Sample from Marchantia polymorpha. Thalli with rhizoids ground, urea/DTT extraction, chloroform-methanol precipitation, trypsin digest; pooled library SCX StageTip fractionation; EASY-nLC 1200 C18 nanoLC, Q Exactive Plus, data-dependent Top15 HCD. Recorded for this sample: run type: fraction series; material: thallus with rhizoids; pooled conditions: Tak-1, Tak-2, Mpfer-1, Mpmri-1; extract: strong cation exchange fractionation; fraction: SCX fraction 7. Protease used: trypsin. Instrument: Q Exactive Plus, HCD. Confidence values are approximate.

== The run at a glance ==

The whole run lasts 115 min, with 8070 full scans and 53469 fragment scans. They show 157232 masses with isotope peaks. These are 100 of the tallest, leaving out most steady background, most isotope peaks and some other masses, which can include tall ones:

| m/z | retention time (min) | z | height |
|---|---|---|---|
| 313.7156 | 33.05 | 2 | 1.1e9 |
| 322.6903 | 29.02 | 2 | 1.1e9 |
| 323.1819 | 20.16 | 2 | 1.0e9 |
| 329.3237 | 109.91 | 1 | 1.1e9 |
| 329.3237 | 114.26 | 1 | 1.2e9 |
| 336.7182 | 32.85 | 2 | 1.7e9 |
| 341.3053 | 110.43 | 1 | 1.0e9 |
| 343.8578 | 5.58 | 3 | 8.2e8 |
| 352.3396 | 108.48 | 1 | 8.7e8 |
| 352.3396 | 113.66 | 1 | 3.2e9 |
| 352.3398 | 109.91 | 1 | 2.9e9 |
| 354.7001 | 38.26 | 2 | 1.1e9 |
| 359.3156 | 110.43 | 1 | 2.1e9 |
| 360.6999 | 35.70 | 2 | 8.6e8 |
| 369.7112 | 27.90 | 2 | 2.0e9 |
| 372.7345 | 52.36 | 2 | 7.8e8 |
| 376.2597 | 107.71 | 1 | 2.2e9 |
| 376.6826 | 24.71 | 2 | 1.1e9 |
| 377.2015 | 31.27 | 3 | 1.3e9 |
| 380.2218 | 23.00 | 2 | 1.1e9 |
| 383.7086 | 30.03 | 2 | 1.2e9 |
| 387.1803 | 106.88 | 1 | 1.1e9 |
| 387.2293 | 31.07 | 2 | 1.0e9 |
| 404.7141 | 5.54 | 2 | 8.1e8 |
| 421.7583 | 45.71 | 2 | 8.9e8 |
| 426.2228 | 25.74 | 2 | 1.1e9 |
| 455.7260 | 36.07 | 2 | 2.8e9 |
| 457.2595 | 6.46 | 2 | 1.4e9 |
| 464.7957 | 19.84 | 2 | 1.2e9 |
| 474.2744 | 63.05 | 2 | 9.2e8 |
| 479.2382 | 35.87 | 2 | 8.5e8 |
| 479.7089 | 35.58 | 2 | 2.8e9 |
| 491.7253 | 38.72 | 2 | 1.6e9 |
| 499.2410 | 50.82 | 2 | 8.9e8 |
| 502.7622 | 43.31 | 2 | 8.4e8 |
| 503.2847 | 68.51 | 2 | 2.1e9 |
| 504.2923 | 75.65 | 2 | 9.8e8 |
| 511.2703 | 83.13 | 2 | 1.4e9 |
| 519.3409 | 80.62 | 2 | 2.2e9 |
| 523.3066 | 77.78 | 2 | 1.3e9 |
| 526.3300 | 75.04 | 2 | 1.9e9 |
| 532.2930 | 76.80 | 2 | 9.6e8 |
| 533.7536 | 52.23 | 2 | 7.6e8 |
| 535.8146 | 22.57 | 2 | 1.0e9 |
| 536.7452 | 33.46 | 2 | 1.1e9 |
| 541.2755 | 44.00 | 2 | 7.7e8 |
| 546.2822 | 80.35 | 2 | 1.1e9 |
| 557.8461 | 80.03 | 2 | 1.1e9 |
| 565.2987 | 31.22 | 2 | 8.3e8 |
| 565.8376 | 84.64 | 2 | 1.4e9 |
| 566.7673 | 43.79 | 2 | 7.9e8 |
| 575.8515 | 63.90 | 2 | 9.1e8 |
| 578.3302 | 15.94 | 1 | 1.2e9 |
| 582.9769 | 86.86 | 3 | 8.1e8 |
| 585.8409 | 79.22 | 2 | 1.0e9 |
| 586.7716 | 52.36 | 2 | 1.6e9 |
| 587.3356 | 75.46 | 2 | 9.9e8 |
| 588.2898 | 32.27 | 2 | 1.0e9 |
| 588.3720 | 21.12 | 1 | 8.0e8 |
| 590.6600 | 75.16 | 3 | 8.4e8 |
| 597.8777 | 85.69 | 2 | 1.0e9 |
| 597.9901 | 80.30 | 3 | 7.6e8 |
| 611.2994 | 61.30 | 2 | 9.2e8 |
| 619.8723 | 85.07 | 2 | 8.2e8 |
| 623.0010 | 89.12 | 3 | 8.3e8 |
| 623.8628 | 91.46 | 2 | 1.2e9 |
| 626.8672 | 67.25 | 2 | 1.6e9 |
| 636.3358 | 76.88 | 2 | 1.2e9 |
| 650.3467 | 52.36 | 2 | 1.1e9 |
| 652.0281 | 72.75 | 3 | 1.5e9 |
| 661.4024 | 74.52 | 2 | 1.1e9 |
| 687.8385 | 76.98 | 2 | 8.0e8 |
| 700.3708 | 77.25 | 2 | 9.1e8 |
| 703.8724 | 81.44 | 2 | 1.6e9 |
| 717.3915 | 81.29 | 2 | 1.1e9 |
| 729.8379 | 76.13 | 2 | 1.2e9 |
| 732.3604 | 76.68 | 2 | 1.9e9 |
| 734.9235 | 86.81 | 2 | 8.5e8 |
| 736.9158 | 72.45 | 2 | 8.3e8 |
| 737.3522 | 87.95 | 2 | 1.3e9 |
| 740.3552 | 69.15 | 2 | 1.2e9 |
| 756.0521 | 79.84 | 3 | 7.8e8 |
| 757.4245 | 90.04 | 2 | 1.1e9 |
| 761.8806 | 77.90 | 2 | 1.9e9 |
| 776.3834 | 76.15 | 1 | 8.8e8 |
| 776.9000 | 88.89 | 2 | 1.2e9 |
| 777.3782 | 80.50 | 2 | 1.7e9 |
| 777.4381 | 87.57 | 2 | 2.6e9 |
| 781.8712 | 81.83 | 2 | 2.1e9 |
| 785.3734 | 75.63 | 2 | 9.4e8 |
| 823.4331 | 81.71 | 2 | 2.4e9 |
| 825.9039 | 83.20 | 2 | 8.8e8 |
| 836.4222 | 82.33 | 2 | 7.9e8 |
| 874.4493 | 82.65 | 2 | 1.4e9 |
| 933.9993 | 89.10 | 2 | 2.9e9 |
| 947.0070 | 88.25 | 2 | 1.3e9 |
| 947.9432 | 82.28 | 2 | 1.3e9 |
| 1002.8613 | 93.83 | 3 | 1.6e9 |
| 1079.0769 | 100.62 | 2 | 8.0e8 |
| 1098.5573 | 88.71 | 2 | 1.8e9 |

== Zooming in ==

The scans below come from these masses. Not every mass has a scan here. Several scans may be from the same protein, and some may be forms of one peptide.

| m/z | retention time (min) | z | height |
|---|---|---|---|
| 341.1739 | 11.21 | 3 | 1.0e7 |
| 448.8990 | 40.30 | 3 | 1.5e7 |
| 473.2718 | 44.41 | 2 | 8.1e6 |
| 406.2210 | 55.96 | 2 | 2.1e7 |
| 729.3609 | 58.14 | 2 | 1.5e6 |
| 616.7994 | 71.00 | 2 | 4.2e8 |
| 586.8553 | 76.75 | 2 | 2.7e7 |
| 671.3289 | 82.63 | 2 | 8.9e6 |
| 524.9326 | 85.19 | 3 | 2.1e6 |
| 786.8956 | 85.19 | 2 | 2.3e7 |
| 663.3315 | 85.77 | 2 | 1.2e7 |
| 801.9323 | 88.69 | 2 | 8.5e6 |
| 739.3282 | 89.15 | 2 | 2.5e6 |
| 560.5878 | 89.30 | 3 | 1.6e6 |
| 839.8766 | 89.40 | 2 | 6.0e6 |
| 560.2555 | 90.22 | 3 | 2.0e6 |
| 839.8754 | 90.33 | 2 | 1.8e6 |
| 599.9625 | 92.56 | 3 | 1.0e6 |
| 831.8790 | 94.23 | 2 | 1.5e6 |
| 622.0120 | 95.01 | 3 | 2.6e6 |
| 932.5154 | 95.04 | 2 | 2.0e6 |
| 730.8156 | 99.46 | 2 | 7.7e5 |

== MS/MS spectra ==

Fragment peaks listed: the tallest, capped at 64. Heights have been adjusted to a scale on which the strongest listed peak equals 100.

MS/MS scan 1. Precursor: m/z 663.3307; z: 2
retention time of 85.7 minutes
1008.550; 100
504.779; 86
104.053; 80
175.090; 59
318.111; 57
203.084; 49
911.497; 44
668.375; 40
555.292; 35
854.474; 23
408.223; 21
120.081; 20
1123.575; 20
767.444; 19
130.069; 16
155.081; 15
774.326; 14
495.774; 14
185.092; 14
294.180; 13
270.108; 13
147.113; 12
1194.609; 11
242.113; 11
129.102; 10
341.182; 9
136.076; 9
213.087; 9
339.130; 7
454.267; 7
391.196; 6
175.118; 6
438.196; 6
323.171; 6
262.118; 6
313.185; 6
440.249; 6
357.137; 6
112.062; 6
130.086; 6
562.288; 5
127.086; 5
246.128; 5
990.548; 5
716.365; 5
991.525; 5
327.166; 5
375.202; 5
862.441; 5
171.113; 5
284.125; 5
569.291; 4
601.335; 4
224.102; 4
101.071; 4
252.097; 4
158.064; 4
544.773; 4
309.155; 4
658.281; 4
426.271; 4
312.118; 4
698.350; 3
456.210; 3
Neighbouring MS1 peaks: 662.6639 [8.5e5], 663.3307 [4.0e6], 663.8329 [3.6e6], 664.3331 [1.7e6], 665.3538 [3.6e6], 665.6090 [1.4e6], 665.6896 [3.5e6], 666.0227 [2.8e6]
Identified fragments:
| m/z | ion |
|---|---|
| 104.053 | imm(M) |
| 120.081 | imm(F) |
| 127.086 | PG-CO internal |
| 129.102 | y1-H2O |
| 130.086 | y1-NH3 |
| 147.113 | y1 |
| 155.081 | PG internal |
| 175.090 | a2 |
| 185.092 | DP-CO internal |
| 203.084 | b2 |
| 213.087 | DP internal |
| 224.102 | PGS-H2O internal |
| 242.113 | PGS internal |
| 262.118 | FN internal |
| 270.108 | DPG internal |
| 284.125 | ADP internal |
| 294.180 | y2 |
| 318.111 | b3 |
| 341.182 | PGSV internal |
| 357.137 | DPGS internal |
| 375.202 | LFN internal |
| 391.196 | y3-NH3 |
| 408.223 | y3 |
| 454.267 | PGSVL internal |
| 495.774 | y9-H2O²⁺ |
| 504.779 | y9²⁺ |
| 555.292 | y4 |
| 562.288 | y10²⁺ |
| 601.335 | PGSVLF internal |
| 658.281 | b7 |
| 668.375 | y5 |
| 767.444 | y6 |
| 854.474 | y7 |
| 911.497 | y8 |
| 991.525 | y9-NH3 |
| 1008.550 | y9 |
| 1123.575 | y10 |
| 1194.609 | y11 |
Peptide: MADPGSVLFNFK (0.99)

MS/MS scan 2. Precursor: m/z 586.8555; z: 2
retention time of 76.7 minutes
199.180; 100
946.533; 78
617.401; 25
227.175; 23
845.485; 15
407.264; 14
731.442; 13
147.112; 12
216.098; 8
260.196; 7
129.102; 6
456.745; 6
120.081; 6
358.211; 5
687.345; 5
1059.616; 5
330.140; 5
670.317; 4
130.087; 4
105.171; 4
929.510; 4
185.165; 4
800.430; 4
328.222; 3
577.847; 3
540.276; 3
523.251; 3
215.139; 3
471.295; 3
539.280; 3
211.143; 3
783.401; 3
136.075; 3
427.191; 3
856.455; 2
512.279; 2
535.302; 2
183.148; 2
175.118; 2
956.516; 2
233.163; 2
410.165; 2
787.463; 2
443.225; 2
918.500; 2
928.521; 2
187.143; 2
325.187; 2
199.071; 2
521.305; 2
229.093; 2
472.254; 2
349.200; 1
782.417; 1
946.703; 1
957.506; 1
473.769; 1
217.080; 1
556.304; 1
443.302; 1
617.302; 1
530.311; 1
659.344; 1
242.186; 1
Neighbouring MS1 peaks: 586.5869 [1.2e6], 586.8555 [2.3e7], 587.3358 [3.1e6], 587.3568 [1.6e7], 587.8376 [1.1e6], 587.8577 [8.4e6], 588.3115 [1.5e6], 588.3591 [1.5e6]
Identified fragments:
| m/z | ion |
|---|---|
| 120.081 | imm(F) |
| 129.102 | y1-H2O |
| 130.087 | y1-NH3 |
| 147.112 | y1 |
| 183.148 | PI-CO internal |
| 187.143 | IT-CO internal |
| 199.180 | a2 |
| 211.143 | PI internal |
| 215.139 | IT internal |
| 216.098 | TN internal |
| 227.175 | b2 |
| 229.093 | NN internal |
| 242.186 | y2-H2O |
| 260.196 | y2 |
| 325.187 | NPI internal |
| 328.222 | b3 |
| 330.140 | TNN internal |
| 358.211 | PIF internal |
| 407.264 | y3 |
| 427.191 | TNNP internal |
| 443.225 | ITNN internal |
| 471.295 | PIFL internal |
| 472.254 | NPIF internal |
| 473.769 | y8²⁺ |
| 521.305 | y9-H2O²⁺ |
| 530.311 | y9²⁺ |
| 539.280 | b5-NH3 |
| 556.304 | b5 |
| 577.847 | p-H2O²⁺ |
| 617.401 | y5 |
| 731.442 | y6 |
| 845.485 | y7 |
| 928.521 | y8-H2O |
| 929.510 | y8-NH3 |
| 946.533 | y8 |
| 1059.616 | y9 |
Peptide: LITNNPIFLK (0.99)

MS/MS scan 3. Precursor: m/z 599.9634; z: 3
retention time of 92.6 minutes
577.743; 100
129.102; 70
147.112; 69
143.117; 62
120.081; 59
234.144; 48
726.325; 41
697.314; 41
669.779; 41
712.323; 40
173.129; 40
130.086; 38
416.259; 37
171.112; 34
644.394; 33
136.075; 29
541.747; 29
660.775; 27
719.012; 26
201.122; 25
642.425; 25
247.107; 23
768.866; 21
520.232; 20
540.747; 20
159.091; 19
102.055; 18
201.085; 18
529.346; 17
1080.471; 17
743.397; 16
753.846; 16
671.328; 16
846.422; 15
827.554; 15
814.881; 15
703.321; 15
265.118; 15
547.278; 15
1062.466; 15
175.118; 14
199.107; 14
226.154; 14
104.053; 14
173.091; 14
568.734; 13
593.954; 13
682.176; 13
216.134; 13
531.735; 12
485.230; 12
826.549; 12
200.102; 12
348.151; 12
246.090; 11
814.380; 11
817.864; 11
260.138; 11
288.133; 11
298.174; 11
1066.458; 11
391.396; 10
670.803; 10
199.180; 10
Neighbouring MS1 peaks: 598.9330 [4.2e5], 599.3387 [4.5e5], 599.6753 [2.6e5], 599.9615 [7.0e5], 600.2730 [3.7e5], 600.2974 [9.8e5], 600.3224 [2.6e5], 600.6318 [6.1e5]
Identified fragments: nothing assigned
Peptide: no confident match

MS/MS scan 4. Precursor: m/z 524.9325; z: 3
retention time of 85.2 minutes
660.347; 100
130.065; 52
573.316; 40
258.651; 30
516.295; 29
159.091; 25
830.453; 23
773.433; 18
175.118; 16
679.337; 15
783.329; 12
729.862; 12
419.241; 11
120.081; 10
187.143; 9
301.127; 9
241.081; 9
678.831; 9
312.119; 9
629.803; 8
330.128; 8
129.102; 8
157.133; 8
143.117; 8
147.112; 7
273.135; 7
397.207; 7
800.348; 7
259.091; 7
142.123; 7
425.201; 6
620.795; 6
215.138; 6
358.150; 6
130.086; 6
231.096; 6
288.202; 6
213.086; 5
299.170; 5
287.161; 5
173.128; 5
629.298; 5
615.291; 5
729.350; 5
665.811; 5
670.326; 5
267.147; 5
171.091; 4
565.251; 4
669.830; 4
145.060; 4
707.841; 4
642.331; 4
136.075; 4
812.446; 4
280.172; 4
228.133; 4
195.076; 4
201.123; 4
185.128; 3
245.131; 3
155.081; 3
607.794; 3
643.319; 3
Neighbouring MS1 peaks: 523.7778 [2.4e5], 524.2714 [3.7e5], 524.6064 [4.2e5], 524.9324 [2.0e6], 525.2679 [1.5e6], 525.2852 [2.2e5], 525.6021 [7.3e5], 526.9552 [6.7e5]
Identified fragments:
| m/z | ion |
|---|---|
| 145.060 | SG internal |
| 155.081 | GP internal |
| 157.133 | AI-CO internal |
| 159.091 | imm(W) |
| 173.128 | LS-CO internal |
| 175.118 | y1 |
| 185.128 | AI internal |
| 201.123 | LS internal |
| 228.133 | IN internal |
| 231.096 | a2 |
| 241.081 | b2-H2O |
| 245.131 | ML internal |
| 258.651 | y4²⁺ |
| 259.091 | b2 |
| 273.135 | NW-CO internal |
| 287.161 | y5²⁺ |
| 288.202 | y2 |
| 299.170 | AIN internal |
| 301.127 | NW internal |
| 312.119 | b3-H2O |
| 330.128 | b3 |
| 358.150 | NWG internal |
| 419.241 | y3 |
| 425.201 | b4-H2O |
| 516.295 | y4 |
| 573.316 | y5 |
| 642.331 | y6-H2O |
| 643.319 | y6-NH3 |
| 660.347 | y6 |
| 773.433 | y7 |
| 783.329 | b7-NH3 |
| 800.348 | b7 |
| 812.446 | y8-H2O |
| 830.453 | y8 |
Peptide: EEAINWGLSGPMLR (0.99)

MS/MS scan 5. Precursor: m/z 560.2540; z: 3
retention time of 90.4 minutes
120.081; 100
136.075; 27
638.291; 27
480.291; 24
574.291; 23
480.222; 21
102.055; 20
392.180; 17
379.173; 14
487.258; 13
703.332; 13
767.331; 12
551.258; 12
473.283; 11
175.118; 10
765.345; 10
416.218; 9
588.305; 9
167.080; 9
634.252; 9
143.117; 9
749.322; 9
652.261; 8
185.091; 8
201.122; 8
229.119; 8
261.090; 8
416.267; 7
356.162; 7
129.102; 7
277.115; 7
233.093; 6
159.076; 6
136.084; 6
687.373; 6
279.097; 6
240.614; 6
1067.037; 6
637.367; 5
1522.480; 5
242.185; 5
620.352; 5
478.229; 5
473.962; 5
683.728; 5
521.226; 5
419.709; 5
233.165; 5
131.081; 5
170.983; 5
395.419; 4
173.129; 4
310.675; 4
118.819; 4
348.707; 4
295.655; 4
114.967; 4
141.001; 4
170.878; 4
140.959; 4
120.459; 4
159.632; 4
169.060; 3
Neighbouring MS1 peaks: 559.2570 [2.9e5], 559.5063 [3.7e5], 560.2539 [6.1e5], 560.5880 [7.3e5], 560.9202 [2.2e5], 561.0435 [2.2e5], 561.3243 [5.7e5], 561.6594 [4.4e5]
Identified fragments:
| m/z | ion |
|---|---|
| 102.055 | a1 |
| 120.081 | imm(F) |
| 131.081 | SA-CO internal |
| 136.075 | imm(Y) |
| 159.076 | SA internal |
| 175.118 | y1 |
| 201.122 | DL-CO internal |
| 229.119 | DL internal |
| 233.093 | a2 |
| 240.614 | y4²⁺ |
| 261.090 | b2 |
| 277.115 | FE internal |
| 279.097 | YD internal |
| 356.162 | b3-H2O |
| 379.173 | y3 |
| 392.180 | IYD internal |
| 480.222 | y4 |
| 487.258 | y5-CH4SO |
| 551.258 | y5 |
| 574.291 | y6-CH4SO |
| 634.252 | b5-H2O |
| 638.291 | y6 |
| 652.261 | b5 |
| 703.332 | y7-CH4SO |
| 749.322 | y7-H2O |
| 765.345 | b6 |
| 767.331 | y7 |
Peptide: EMIYDLFESATGM[Oxidation]R (0.99)

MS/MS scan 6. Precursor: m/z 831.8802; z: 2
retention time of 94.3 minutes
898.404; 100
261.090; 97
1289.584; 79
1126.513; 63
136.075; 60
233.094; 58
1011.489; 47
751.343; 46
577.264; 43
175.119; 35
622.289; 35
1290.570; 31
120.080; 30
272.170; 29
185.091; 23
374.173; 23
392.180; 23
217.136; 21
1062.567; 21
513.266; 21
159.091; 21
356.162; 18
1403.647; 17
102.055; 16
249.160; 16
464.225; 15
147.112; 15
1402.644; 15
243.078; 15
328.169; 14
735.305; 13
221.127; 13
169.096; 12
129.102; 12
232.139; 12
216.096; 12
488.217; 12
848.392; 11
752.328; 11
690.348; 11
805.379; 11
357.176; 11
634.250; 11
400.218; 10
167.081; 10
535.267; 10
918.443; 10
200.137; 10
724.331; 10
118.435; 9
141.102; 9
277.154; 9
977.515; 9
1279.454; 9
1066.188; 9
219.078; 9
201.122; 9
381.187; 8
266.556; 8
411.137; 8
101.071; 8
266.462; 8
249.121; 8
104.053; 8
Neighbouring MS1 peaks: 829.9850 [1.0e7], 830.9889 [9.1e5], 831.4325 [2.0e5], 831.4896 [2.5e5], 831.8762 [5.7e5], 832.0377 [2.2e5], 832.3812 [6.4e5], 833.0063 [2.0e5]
Compared with scan 5, this peptide measures about 15.99 Da lighter. Recurring here: scan 5's b2 and y1. Shifted by that mass: that scan's y4 to 464.225, y5 to 535.267, y6 to 622.289, y7 to 751.343.
Identified fragments:
| m/z | ion |
|---|---|
| 102.055 | a1 |
| 104.053 | imm(M) |
| 120.080 | imm(F) |
| 136.075 | imm(Y) |
| 175.119 | y1 |
| 233.094 | a2 |
| 243.078 | b2-H2O |
| 249.160 | IY-CO internal |
| 261.090 | b2 |
| 277.154 | IY internal |
| 356.162 | b3-H2O |
| 374.173 | b3 |
| 392.180 | IYD internal |
| 464.225 | y4 |
| 535.267 | y5 |
| 622.289 | y6 |
| 634.250 | b5-H2O |
| 751.343 | y7 |
| 898.404 | y8 |
| 1011.489 | y9 |
| 1126.513 | y10 |
| 1289.584 | y11 |
| 1402.644 | y12 |
| 1403.647 | y12 iso1 |
Peptide: EMIYDLFESATGMR (0.99)

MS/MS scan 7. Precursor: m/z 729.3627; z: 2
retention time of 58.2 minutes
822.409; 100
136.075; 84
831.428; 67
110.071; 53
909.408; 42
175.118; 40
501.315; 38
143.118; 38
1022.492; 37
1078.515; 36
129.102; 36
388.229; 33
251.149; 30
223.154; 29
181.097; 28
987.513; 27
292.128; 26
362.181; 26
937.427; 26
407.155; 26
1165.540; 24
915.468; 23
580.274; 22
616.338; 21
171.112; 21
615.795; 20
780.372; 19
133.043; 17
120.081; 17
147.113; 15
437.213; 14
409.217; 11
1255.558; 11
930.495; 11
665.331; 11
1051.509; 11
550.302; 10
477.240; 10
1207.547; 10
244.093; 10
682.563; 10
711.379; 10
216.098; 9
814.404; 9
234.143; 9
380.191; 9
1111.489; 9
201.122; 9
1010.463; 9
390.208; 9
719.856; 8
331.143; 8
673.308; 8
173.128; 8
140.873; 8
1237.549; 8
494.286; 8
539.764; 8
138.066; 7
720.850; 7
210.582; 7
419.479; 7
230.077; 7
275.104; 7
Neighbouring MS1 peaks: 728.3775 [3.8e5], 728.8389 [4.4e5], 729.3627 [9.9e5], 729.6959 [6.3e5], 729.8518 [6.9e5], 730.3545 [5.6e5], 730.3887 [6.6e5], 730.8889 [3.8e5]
Identified fragments:
| m/z | ion |
|---|---|
| 110.071 | imm(H) |
| 129.102 | y1-H2O |
| 133.043 | imm(C(cam)) |
| 136.075 | imm(Y) |
| 147.113 | y1 |
| 223.154 | a2 |
| 234.143 | y2 |
| 251.149 | b2 |
| 362.181 | b3-H2O |
| 380.191 | b3 |
| 477.240 | b4 |
| 539.764 | y9²⁺ |
| 720.850 | p-NH3²⁺ |
| 1078.515 | y9 |
| 1111.489 | b9 |
| 1207.547 | y10 |
Peptide: HIEPPDC[Carbamidomethyl]YVLSK (0.90)

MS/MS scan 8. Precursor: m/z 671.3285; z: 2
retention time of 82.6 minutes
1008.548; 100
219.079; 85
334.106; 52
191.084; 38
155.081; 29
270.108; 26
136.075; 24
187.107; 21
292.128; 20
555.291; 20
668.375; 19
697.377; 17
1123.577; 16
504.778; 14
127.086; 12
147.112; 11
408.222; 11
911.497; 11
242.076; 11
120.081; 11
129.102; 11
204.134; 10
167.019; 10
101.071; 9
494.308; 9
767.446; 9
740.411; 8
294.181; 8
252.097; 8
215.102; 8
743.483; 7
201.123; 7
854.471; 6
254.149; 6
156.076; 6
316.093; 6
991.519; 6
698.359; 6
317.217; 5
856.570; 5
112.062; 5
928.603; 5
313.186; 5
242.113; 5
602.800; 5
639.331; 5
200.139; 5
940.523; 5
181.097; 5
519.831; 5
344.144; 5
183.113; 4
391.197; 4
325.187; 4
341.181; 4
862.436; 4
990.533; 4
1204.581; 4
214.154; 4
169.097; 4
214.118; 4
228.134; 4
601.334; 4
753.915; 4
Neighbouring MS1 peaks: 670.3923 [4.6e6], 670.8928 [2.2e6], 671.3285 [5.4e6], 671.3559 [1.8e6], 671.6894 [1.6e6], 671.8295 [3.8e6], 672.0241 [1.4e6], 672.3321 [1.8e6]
Relative to scan 1, this peptide measures about 16.00 Da heavier. Shared peaks include that scan's y4, y5, y6, y7, y8, y9, y9²⁺ and y10. Shifted by that mass: scan 1's b2 to 219.079, b3 to 334.106.
Identified fragments:
| m/z | ion |
|---|---|
| 120.081 | imm(F) |
| 129.102 | y1-H2O |
| 147.112 | y1 |
| 155.081 | b2-CH4SO |
| 169.097 | SV-H2O internal |
| 187.107 | SV internal |
| 191.084 | a2 |
| 219.079 | b2 |
| 242.113 | PGS internal |
| 270.108 | b3-CH4SO |
| 294.181 | y2 |
| 316.093 | b3-H2O |
| 334.106 | b3 |
| 341.181 | PGSV internal |
| 391.197 | y3-NH3 |
| 408.222 | y3 |
| 504.778 | y9²⁺ |
| 555.291 | y4 |
| 601.334 | PGSVLF internal |
| 639.331 | p-CH4SO²⁺ |
| 668.375 | y5 |
| 767.446 | y6 |
| 854.471 | y7 |
| 911.497 | y8 |
| 990.533 | y9-H2O |
| 991.519 | y9-NH3 |
| 1008.548 | y9 |
| 1123.577 | y10 |
Peptide: M[Oxidation]ADPGSVLFNFK (0.99)

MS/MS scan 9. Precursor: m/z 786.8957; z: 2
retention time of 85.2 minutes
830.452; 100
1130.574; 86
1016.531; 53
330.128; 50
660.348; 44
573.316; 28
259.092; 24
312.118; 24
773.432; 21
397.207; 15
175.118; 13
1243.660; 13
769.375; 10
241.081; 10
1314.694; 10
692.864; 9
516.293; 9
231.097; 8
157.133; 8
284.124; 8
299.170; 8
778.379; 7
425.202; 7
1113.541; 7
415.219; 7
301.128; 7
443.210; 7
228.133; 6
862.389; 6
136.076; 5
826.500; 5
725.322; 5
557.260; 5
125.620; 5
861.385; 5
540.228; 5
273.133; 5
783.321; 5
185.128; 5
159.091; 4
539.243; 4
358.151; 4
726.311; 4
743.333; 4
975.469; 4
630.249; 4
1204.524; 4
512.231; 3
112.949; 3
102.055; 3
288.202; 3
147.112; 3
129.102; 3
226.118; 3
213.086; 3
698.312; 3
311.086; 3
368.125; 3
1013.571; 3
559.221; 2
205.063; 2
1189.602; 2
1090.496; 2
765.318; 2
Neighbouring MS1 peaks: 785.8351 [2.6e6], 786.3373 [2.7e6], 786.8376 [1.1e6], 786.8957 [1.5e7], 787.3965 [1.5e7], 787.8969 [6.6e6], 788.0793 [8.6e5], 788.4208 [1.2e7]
Same neutral mass as scan 4, at another charge and at about the same time. The peaks in common include scan 4's b3, y1, y2, y4, y5, y6, y7 and y8.
Identified fragments:
| m/z | ion |
|---|---|
| 102.055 | a1 |
| 157.133 | AI-CO internal |
| 159.091 | imm(W) |
| 175.118 | y1 |
| 185.128 | AI internal |
| 228.133 | IN internal |
| 231.097 | a2 |
| 241.081 | b2-H2O |
| 259.092 | b2 |
| 273.133 | NW-CO internal |
| 288.202 | y2 |
| 299.170 | AIN internal |
| 301.128 | NW internal |
| 312.118 | b3-H2O |
| 330.128 | b3 |
| 358.151 | NWG internal |
| 415.219 | a4 |
| 425.202 | b4-H2O |
| 443.210 | b4 |
| 516.293 | y4 |
| 539.243 | b5-H2O |
| 540.228 | b5-NH3 |
| 557.260 | b5 |
| 573.316 | y5 |
| 660.348 | y6 |
| 725.322 | b6-H2O |
| 726.311 | b6-NH3 |
| 743.333 | b6 |
| 773.432 | y7 |
| 778.379 | p-NH3²⁺ |
| 783.321 | b7-NH3 |
| 830.452 | y8 |
| 1016.531 | y9 |
| 1113.541 | y10-NH3 |
| 1130.574 | y10 |
| 1243.660 | y11 |
| 1314.694 | y12 |
Peptide: EEAINWGLSGPMLR (0.99)

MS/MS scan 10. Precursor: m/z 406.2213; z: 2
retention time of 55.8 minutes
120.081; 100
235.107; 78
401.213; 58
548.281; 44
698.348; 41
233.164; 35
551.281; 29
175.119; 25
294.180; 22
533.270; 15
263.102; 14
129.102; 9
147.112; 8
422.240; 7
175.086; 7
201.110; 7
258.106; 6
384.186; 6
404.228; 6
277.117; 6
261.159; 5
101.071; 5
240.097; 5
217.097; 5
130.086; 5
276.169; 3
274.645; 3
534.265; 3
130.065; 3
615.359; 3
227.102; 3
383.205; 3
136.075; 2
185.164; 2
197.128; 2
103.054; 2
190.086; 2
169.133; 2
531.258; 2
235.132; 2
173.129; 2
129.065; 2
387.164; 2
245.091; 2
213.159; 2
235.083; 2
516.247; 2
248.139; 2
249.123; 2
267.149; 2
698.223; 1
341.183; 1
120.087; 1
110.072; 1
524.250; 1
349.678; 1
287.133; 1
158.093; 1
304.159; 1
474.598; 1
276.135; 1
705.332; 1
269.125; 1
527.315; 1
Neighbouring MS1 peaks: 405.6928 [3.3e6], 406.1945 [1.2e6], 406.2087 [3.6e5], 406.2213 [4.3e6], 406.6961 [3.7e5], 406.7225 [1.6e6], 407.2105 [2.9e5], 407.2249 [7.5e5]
Identified fragments: nothing assigned
Peptide: no peptide assigned

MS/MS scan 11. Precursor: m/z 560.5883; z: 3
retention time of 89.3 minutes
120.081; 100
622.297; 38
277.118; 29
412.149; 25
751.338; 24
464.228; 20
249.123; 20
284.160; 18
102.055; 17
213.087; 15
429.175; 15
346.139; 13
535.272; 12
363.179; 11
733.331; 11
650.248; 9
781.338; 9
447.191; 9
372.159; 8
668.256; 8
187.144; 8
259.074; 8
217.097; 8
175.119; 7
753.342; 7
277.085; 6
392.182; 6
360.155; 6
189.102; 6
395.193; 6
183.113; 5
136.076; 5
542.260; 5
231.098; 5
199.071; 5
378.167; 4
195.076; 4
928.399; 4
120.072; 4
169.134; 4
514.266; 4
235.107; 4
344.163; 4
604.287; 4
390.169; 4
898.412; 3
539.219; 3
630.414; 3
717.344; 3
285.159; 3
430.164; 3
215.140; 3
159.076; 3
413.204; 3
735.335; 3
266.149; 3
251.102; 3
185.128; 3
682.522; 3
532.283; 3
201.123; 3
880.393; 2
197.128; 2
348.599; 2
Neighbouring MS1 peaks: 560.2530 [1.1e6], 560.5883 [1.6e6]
Identified fragments:
| m/z | ion |
|---|---|
| 102.055 | a1 |
| 120.081 | imm(F) |
| 136.076 | imm(Y) |
| 159.076 | SA internal |
| 175.119 | y1 |
| 213.087 | b2-CH4SO |
| 249.123 | FE-CO internal |
| 259.074 | b2-H2O |
| 277.085 | b2 |
| 277.118 | FE internal |
| 363.179 | y3 |
| 372.159 | b3-H2O |
| 390.169 | b3 |
| 392.182 | IYD internal |
| 464.228 | y4 |
| 535.272 | y5 |
| 539.219 | M[Oxidation]IYD internal |
| 604.287 | y6-H2O |
| 622.297 | y6 |
| 650.248 | b5-H2O |
| 668.256 | b5 |
| 717.344 | b6-CH4SO |
| 733.331 | y7-H2O |
| 751.338 | y7 |
| 781.338 | b6 |
| 880.393 | y8-H2O |
| 898.412 | y8 |
| 928.399 | b7 |
Peptide: EM[Oxidation]IYDLFESATGMR isolated at M+1 (0.99)

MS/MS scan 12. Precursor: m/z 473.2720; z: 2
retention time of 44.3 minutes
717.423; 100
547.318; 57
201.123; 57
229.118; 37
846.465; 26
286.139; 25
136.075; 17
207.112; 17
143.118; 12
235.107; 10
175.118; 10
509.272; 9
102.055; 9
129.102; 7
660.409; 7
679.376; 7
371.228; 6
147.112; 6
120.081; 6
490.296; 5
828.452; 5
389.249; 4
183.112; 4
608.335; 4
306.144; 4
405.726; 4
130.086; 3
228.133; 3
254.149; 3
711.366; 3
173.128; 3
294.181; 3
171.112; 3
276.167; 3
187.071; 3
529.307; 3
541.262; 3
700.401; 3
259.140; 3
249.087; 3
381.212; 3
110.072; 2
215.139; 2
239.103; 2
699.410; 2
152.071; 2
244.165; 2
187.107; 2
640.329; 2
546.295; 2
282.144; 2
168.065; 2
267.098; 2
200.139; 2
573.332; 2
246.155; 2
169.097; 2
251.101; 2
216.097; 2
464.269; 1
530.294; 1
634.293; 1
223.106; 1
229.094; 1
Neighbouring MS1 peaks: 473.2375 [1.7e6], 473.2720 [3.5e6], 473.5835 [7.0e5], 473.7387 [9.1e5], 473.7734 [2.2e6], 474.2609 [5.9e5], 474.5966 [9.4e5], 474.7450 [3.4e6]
Identified fragments:
| m/z | ion |
|---|---|
| 102.055 | imm(E) |
| 143.118 | GI-CO internal |
| 171.112 | GI internal |
| 175.118 | y1 |
| 187.071 | EG internal |
| 201.123 | a2 |
| 215.139 | TI internal |
| 228.133 | GIG internal |
| 229.118 | b2 |
| 259.140 | y2-NH3 |
| 276.167 | y2 |
| 286.139 | b3 |
| 381.212 | b4-H2O |
| 389.249 | y3 |
| 464.269 | p-H2O²⁺ |
| 490.296 | y4 |
| 529.307 | y5-H2O |
| 530.294 | y5-NH3 |
| 547.318 | y5 |
| 699.410 | y7-H2O |
| 700.401 | y7-NH3 |
| 717.423 | y7 |
| 828.452 | y8-H2O |
| 846.465 | y8 |
Peptide: VEGIGTITR (0.99)

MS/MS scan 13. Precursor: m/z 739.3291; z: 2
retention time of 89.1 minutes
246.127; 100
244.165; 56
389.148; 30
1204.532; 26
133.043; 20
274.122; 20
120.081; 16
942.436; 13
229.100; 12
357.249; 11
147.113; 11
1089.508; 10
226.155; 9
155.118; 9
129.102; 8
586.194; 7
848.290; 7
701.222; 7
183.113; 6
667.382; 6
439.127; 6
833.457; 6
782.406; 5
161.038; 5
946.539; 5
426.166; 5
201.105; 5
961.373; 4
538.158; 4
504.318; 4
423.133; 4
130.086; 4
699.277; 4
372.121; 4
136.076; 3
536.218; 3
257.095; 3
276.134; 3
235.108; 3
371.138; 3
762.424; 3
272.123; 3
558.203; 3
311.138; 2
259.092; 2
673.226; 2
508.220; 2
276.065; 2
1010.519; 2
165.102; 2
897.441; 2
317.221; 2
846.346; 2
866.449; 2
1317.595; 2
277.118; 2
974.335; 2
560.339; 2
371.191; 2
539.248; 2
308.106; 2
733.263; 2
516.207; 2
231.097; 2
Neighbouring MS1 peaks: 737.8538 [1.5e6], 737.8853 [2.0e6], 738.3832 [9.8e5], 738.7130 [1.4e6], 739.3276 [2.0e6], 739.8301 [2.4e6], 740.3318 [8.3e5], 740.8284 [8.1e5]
Identified fragments:
| m/z | ion |
|---|---|
| 120.081 | imm(F) |
| 129.102 | y1-H2O |
| 130.086 | y1-NH3 |
| 133.043 | a1 |
| 136.076 | imm(Y) |
| 147.113 | y1 |
| 226.155 | y2-H2O |
| 244.165 | y2 |
| 246.127 | a2 |
| 274.122 | b2 |
| 276.065 | C[Carbamidomethyl]D internal |
| 308.106 | FC[Carbamidomethyl] internal |
| 311.138 | YF internal |
| 357.249 | y3 |
| 371.138 | b3-H2O |
| 389.148 | b3 |
| 423.133 | DFC[Carbamidomethyl] internal |
| 426.166 | DYF internal |
| 439.127 | C[Carbamidomethyl]DY internal |
| 504.318 | y4 |
| 508.220 | a4 |
| 536.218 | b4 |
| 538.158 | DFC[Carbamidomethyl]D internal |
| 539.248 | DYFL internal |
| 586.194 | FC[Carbamidomethyl]DY internal |
| 667.382 | y5 |
| 782.406 | y6 |
| 942.436 | y7 |
| 974.335 | b7 |
| 1089.508 | y8 |
| 1204.532 | y9 |
Peptide: C[Carbamidomethyl]LDFC[Carbamidomethyl]DYFLPK (0.99)

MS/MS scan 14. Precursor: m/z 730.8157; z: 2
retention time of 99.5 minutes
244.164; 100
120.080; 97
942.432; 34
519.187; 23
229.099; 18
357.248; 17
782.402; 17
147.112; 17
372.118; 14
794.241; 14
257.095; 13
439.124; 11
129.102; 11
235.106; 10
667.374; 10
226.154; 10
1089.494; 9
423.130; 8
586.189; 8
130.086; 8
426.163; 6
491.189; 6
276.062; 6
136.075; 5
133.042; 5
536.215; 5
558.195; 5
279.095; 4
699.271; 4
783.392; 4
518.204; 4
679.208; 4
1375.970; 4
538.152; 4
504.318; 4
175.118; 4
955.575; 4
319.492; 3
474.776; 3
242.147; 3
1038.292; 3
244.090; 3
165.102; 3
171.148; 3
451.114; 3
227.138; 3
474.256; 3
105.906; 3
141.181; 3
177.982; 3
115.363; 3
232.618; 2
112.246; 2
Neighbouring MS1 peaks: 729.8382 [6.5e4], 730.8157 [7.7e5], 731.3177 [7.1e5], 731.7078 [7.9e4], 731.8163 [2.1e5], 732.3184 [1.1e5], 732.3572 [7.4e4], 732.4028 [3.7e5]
Against scan 13, this peptide measures about 17.03 Da lighter. Recurring here: that scan's y1, y2, y3, y4, y5, y6, y7 and y8. Moved by the same mass: that scan's b2 to 257.095, b3 to 372.118, b4 to 519.187.
Identified fragments:
| m/z | ion |
|---|---|
| 120.080 | imm(F) |
| 129.102 | y1-H2O |
| 130.086 | y1-NH3 |
| 133.042 | imm(C(cam)) |
| 136.075 | imm(Y) |
| 147.112 | y1 |
| 226.154 | y2-H2O |
| 227.138 | y2-NH3 |
| 229.099 | a2 |
| 244.164 | y2 |
| 257.095 | b2 |
| 276.062 | C[Carbamidomethyl]D internal |
| 279.095 | DY internal |
| 357.248 | y3 |
| 372.118 | b3 |
| 423.130 | DFC[Carbamidomethyl] internal |
| 426.163 | DYF internal |
| 439.124 | C[Carbamidomethyl]DY internal |
| 491.189 | a4 |
| 504.318 | y4 |
| 519.187 | b4 |
| 536.215 | LDFC[Carbamidomethyl] internal |
| 538.152 | DFC[Carbamidomethyl]D internal |
| 586.189 | FC[Carbamidomethyl]DY internal |
| 667.374 | y5 |
| 679.208 | b5 |
| 782.402 | y6 |
| 794.241 | b6 |
| 942.432 | y7 |
| 1089.494 | y8 |
Peptide: C[Pyro-carbamidomethyl]LDFC[Carbamidomethyl]DYFLPK (0.75)

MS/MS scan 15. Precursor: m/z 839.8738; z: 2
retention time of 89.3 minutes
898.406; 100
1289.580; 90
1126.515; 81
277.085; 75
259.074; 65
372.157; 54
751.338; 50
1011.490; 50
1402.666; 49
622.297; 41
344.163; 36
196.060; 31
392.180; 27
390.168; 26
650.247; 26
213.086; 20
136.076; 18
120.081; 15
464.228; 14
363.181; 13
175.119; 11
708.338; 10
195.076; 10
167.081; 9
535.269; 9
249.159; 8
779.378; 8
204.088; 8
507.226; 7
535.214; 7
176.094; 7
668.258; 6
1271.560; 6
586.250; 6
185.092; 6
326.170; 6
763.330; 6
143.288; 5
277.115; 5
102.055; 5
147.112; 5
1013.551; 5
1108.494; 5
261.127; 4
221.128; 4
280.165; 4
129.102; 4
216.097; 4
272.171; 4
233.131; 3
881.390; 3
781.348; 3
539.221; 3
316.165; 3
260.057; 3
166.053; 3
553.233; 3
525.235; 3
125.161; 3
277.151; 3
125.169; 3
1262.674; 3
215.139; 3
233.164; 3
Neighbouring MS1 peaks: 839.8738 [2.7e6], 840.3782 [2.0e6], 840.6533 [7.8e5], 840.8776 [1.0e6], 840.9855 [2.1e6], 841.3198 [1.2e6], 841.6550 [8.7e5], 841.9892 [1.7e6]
Compared with scan 6, the neutral mass is about 15.99 Da heavier. Recurring here: scan 6's y5, y6, y7, y8, y9, y10, y11 and y12. Moved by the same mass: that scan's b2 to 277.085, b3 to 390.168.
Identified fragments:
| m/z | ion |
|---|---|
| 102.055 | a1 |
| 120.081 | imm(F) |
| 136.076 | imm(Y) |
| 175.119 | y1 |
| 213.086 | b2-CH4SO |
| 233.131 | M[Oxidation]I-CO internal |
| 259.074 | b2-H2O |
| 261.127 | M[Oxidation]I internal |
| 277.085 | b2 |
| 277.115 | FE internal |
| 326.170 | b3-CH4SO |
| 363.181 | y3 |
| 372.157 | b3-H2O |
| 390.168 | b3 |
| 392.180 | IYD internal |
| 464.228 | y4 |
| 525.235 | a4 |
| 535.269 | y5 |
| 553.233 | b4 |
| 622.297 | y6 |
| 650.247 | b5-H2O |
| 668.258 | b5 |
| 751.338 | y7 |
| 763.330 | b6-H2O |
| 781.348 | b6 |
| 898.406 | y8 |
| 1011.490 | y9 |
| 1126.515 | y10 |
| 1271.560 | y11-H2O |
| 1289.580 | y11 |
| 1402.666 | y12 |
Peptide: EM[Oxidation]IYDLFESATGMR (0.99)

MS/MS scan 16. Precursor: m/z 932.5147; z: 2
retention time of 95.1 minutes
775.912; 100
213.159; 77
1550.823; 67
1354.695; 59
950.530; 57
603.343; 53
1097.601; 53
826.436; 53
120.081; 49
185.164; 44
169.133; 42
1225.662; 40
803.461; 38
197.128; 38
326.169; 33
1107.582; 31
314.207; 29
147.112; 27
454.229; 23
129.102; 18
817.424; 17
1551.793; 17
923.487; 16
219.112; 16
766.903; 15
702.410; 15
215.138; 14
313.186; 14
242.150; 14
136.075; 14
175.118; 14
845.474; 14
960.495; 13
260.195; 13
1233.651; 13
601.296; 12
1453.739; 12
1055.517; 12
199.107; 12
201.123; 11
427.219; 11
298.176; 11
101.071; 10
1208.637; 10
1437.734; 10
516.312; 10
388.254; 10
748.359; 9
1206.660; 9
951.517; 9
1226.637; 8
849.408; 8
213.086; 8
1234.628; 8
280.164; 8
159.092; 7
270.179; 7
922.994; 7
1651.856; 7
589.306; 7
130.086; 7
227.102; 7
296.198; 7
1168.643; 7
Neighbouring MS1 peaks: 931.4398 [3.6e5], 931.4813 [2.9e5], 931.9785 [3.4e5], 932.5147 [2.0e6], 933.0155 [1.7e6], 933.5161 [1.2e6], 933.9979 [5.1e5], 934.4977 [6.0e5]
Identified fragments:
| m/z | ion |
|---|---|
| 101.071 | imm(Q) |
| 120.081 | imm(F) |
| 129.102 | y1-H2O |
| 130.086 | y1-NH3 |
| 147.112 | y1 |
| 169.133 | PV-CO internal |
| 185.164 | a2 |
| 197.128 | PV internal |
| 199.107 | TP internal |
| 201.123 | TV internal |
| 213.159 | b2 |
| 215.138 | LT internal |
| 242.150 | QL internal |
| 260.195 | y2 |
| 280.164 | TPV-H2O internal |
| 296.198 | b3-H2O |
| 298.176 | TPV internal |
| 314.207 | b3 |
| 326.169 | PVE internal |
| 388.254 | y3 |
| 427.219 | TPVE internal |
| 454.229 | PVEQ internal |
| 516.312 | y4 |
| 601.296 | PVEQF internal |
| 603.343 | y5 |
| 702.410 | y6 |
| 766.903 | y13-H2O²⁺ |
| 775.912 | y13²⁺ |
| 803.461 | y7 |
| 817.424 | y14-H2O²⁺ |
| 826.436 | y14²⁺ |
| 950.530 | y8 |
| 1097.601 | y9 |
| 1208.637 | y10-NH3 |
| 1225.662 | y10 |
| 1354.695 | y11 |
| 1550.823 | y13 |
| 1651.856 | y14 |
Peptide: VLTPVEQFFTVSQQLK (0.99)

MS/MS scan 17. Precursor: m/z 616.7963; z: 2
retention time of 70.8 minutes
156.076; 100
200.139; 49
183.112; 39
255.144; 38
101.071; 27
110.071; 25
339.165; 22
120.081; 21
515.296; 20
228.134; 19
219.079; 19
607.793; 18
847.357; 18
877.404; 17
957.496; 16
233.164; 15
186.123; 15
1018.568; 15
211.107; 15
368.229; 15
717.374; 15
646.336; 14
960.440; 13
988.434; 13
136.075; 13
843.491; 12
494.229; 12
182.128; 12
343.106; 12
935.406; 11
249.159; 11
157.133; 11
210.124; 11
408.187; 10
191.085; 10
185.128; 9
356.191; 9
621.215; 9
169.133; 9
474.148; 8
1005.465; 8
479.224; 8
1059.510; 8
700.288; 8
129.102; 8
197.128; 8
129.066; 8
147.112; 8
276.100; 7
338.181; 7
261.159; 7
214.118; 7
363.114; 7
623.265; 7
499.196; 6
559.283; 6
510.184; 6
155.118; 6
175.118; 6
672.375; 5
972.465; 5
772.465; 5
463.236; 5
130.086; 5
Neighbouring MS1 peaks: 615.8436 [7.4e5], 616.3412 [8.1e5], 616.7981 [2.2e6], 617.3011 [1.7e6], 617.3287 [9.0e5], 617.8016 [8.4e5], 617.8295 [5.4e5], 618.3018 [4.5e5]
Identified fragments: nothing assigned
Peptide: no confident match

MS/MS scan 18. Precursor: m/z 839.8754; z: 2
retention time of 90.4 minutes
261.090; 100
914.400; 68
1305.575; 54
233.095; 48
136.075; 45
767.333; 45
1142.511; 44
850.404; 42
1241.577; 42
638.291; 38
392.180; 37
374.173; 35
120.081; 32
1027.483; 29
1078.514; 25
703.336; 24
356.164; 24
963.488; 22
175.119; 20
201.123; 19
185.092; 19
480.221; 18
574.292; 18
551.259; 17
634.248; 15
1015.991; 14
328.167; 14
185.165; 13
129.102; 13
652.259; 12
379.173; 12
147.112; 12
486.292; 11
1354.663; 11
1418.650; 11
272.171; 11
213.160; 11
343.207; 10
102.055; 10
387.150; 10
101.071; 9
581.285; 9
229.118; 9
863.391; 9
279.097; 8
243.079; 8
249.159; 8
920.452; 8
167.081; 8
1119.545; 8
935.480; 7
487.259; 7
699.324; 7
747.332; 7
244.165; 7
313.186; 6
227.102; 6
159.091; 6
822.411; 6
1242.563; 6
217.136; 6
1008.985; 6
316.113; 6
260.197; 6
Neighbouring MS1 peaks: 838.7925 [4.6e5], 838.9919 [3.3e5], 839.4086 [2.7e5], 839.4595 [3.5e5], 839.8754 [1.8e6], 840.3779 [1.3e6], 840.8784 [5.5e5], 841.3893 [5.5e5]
Same neutral mass as scan 5, in a different charge state and at about the same time. Recurring here: that scan's b2, b5, y1, y3, y4, y5, y6 and y7.
Identified fragments:
| m/z | ion |
|---|---|
| 102.055 | a1 |
| 120.081 | imm(F) |
| 136.075 | imm(Y) |
| 175.119 | y1 |
| 201.123 | DL-CO internal |
| 229.118 | DL internal |
| 233.095 | a2 |
| 243.079 | b2-H2O |
| 261.090 | b2 |
| 279.097 | YD internal |
| 356.164 | b3-H2O |
| 374.173 | b3 |
| 379.173 | y3 |
| 392.180 | IYD internal |
| 480.221 | y4 |
| 487.259 | y5-CH4SO |
| 551.259 | y5 |
| 574.292 | y6-CH4SO |
| 634.248 | b5-H2O |
| 638.291 | y6 |
| 652.259 | b5 |
| 703.336 | y7-CH4SO |
| 747.332 | b6-H2O |
| 767.333 | y7 |
| 850.404 | y8-CH4SO |
| 914.400 | y8 |
| 963.488 | y9-CH4SO |
| 1027.483 | y9 |
| 1078.514 | y10-CH4SO |
| 1142.511 | y10 |
| 1241.577 | y11-CH4SO |
| 1305.575 | y11 |
| 1354.663 | y12-CH4SO |
| 1418.650 | y12 |
Peptide: EMIYDLFESATGM[Oxidation]R (0.99)

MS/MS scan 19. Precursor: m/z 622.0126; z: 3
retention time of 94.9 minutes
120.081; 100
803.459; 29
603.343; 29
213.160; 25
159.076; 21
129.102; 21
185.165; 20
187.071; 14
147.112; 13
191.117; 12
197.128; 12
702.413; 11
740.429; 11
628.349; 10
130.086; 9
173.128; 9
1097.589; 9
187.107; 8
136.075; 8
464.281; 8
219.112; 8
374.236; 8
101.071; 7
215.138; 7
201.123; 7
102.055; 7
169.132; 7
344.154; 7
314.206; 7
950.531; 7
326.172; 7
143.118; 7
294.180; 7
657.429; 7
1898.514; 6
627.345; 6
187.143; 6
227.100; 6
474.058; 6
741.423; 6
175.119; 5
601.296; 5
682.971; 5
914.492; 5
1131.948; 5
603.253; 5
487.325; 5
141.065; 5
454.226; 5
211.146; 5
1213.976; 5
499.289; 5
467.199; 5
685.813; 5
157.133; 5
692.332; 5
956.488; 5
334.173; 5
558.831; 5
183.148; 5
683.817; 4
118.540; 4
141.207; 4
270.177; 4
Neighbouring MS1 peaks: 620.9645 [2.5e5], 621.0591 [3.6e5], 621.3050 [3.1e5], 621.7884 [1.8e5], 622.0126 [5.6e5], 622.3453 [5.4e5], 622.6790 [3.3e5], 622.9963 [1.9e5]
Same neutral mass as scan 16, in a different charge state and at about the same time. The peaks in common include scan 16's b2, b3, y1, y5, y6, y7, y8 and y9.
Identified fragments:
| m/z | ion |
|---|---|
| 101.071 | imm(Q) |
| 102.055 | imm(E) |
| 120.081 | imm(F) |
| 129.102 | y1-H2O |
| 130.086 | y1-NH3 |
| 147.112 | y1 |
| 169.132 | PV-CO internal |
| 173.128 | TV-CO internal |
| 185.165 | a2 |
| 187.107 | VS internal |
| 187.143 | LT-CO internal |
| 197.128 | PV internal |
| 201.123 | TV internal |
| 213.160 | b2 |
| 215.138 | LT internal |
| 314.206 | b3 |
| 326.172 | PVE internal |
| 344.154 | SQQ internal |
| 454.226 | PVEQ internal |
| 499.289 | y4-NH3 |
| 601.296 | PVEQF internal |
| 603.343 | y5 |
| 702.413 | y6 |
| 803.459 | y7 |
| 914.492 | b8 |
| 950.531 | y8 |
| 1097.589 | y9 |
Peptide: VLTPVEQFFTVSQQLK (0.99)

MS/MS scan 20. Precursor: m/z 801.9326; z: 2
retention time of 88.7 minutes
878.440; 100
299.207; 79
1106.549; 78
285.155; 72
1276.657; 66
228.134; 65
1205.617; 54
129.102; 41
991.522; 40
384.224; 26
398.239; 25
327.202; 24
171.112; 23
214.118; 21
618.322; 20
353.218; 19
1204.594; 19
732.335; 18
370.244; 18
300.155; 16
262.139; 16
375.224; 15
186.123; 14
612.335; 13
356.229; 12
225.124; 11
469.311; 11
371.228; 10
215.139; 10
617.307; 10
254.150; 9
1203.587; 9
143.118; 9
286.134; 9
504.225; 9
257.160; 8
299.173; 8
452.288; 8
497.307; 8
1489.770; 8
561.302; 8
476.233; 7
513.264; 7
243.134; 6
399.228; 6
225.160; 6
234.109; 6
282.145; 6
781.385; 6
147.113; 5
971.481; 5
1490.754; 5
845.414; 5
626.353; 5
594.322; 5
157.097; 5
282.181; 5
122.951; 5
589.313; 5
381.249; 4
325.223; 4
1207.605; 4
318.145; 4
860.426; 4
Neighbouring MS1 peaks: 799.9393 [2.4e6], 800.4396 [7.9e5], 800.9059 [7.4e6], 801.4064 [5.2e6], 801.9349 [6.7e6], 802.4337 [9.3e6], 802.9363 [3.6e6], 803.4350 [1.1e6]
Identified fragments:
| m/z | ion |
|---|---|
| 129.102 | y1-H2O |
| 143.118 | a2 |
| 147.113 | y1 |
| 157.097 | GV internal |
| 171.112 | b2 |
| 214.118 | GGV internal |
| 228.134 | b3 |
| 262.139 | y2 |
| 285.155 | GGVA internal |
| 299.207 | a4 |
| 318.145 | PYG internal |
| 327.202 | b4 |
| 370.244 | a5 |
| 375.224 | y3 |
| 398.239 | b5 |
| 469.311 | a6 |
| 497.307 | b6 |
| 504.225 | PYGW internal |
| 561.302 | y4 |
| 594.322 | b7-H2O |
| 612.335 | b7 |
| 617.307 | PYGWI internal |
| 618.322 | y5 |
| 732.335 | PYGWID internal |
| 781.385 | y6 |
| 860.426 | y7-H2O |
| 878.440 | y7 |
| 991.522 | y8 |
| 1106.549 | y9 |
| 1205.617 | y10 |
| 1276.657 | y11 |
| 1489.770 | y14 |
Peptide: IGGVAVDLPYGWIDK (0.99)

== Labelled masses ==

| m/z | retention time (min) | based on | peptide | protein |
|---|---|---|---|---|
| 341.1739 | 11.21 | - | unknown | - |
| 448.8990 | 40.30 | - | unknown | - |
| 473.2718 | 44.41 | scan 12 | VEGIGTITR | a variant or close relative of ndhH |
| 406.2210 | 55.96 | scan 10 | unknown | - |
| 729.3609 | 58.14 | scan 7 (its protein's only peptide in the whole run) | HIEPPDC[Carbamidomethyl]YVLSK | N-acetyltransferase domain-containing protein (A0A176VWJ3) (rests on one peptide) |
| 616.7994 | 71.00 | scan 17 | unknown | - |
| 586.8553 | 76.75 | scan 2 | LITNNPIFLK | ndhH |
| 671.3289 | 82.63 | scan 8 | M[Oxidation]ADPGSVLFNFK | Transcriptional regulatory protein (A0A176WE17) |
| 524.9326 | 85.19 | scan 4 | EEAINWGLSGPMLR | ndhH |
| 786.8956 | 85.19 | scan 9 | EEAINWGLSGPMLR | ndhH |
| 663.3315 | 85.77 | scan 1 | MADPGSVLFNFK | Transcriptional regulatory protein (A0A176WE17) |
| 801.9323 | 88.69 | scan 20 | IGGVAVDLPYGWIDK | ndhH |
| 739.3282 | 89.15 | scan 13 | C[Carbamidomethyl]LDFC[Carbamidomethyl]DYFLPK | ndhH |
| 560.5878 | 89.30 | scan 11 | EM[Oxidation]IYDLFESATGMR isolated at M+1 | ndhH |
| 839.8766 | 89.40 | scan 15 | EM[Oxidation]IYDLFESATGMR | ndhH |
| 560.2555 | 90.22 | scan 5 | EMIYDLFESATGM[Oxidation]R | ndhH |
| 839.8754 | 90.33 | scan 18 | EMIYDLFESATGM[Oxidation]R | ndhH |
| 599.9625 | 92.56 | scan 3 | unknown | - |
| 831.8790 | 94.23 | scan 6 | EMIYDLFESATGMR | ndhH |
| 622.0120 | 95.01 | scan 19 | VLTPVEQFFTVSQQLK | Transcriptional regulatory protein (A0A176WE17) |
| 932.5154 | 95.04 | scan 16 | VLTPVEQFFTVSQQLK | Transcriptional regulatory protein (A0A176WE17) |
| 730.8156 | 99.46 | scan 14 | C[Pyro-carbamidomethyl]LDFC[Carbamidomethyl]DYFLPK (uncertain) | ndhH, if the peptide is right |

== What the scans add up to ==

- Scans 1, 8, 16 and 19: 2 peptides of Transcriptional regulatory protein (AXG93_3233s1150, A0A176WE17). These scans cover residues 257-268 and 316-331 of its 383 residues.
- Scans 2, 4, 5, 6, 9, 11, 12, 13, 15, 18 and 20: 6 peptides of NAD(P)H-quinone oxidoreductase subunit H, chloroplastic (ndhH, P12131) or of its close relatives. Scan 14 may belong here too.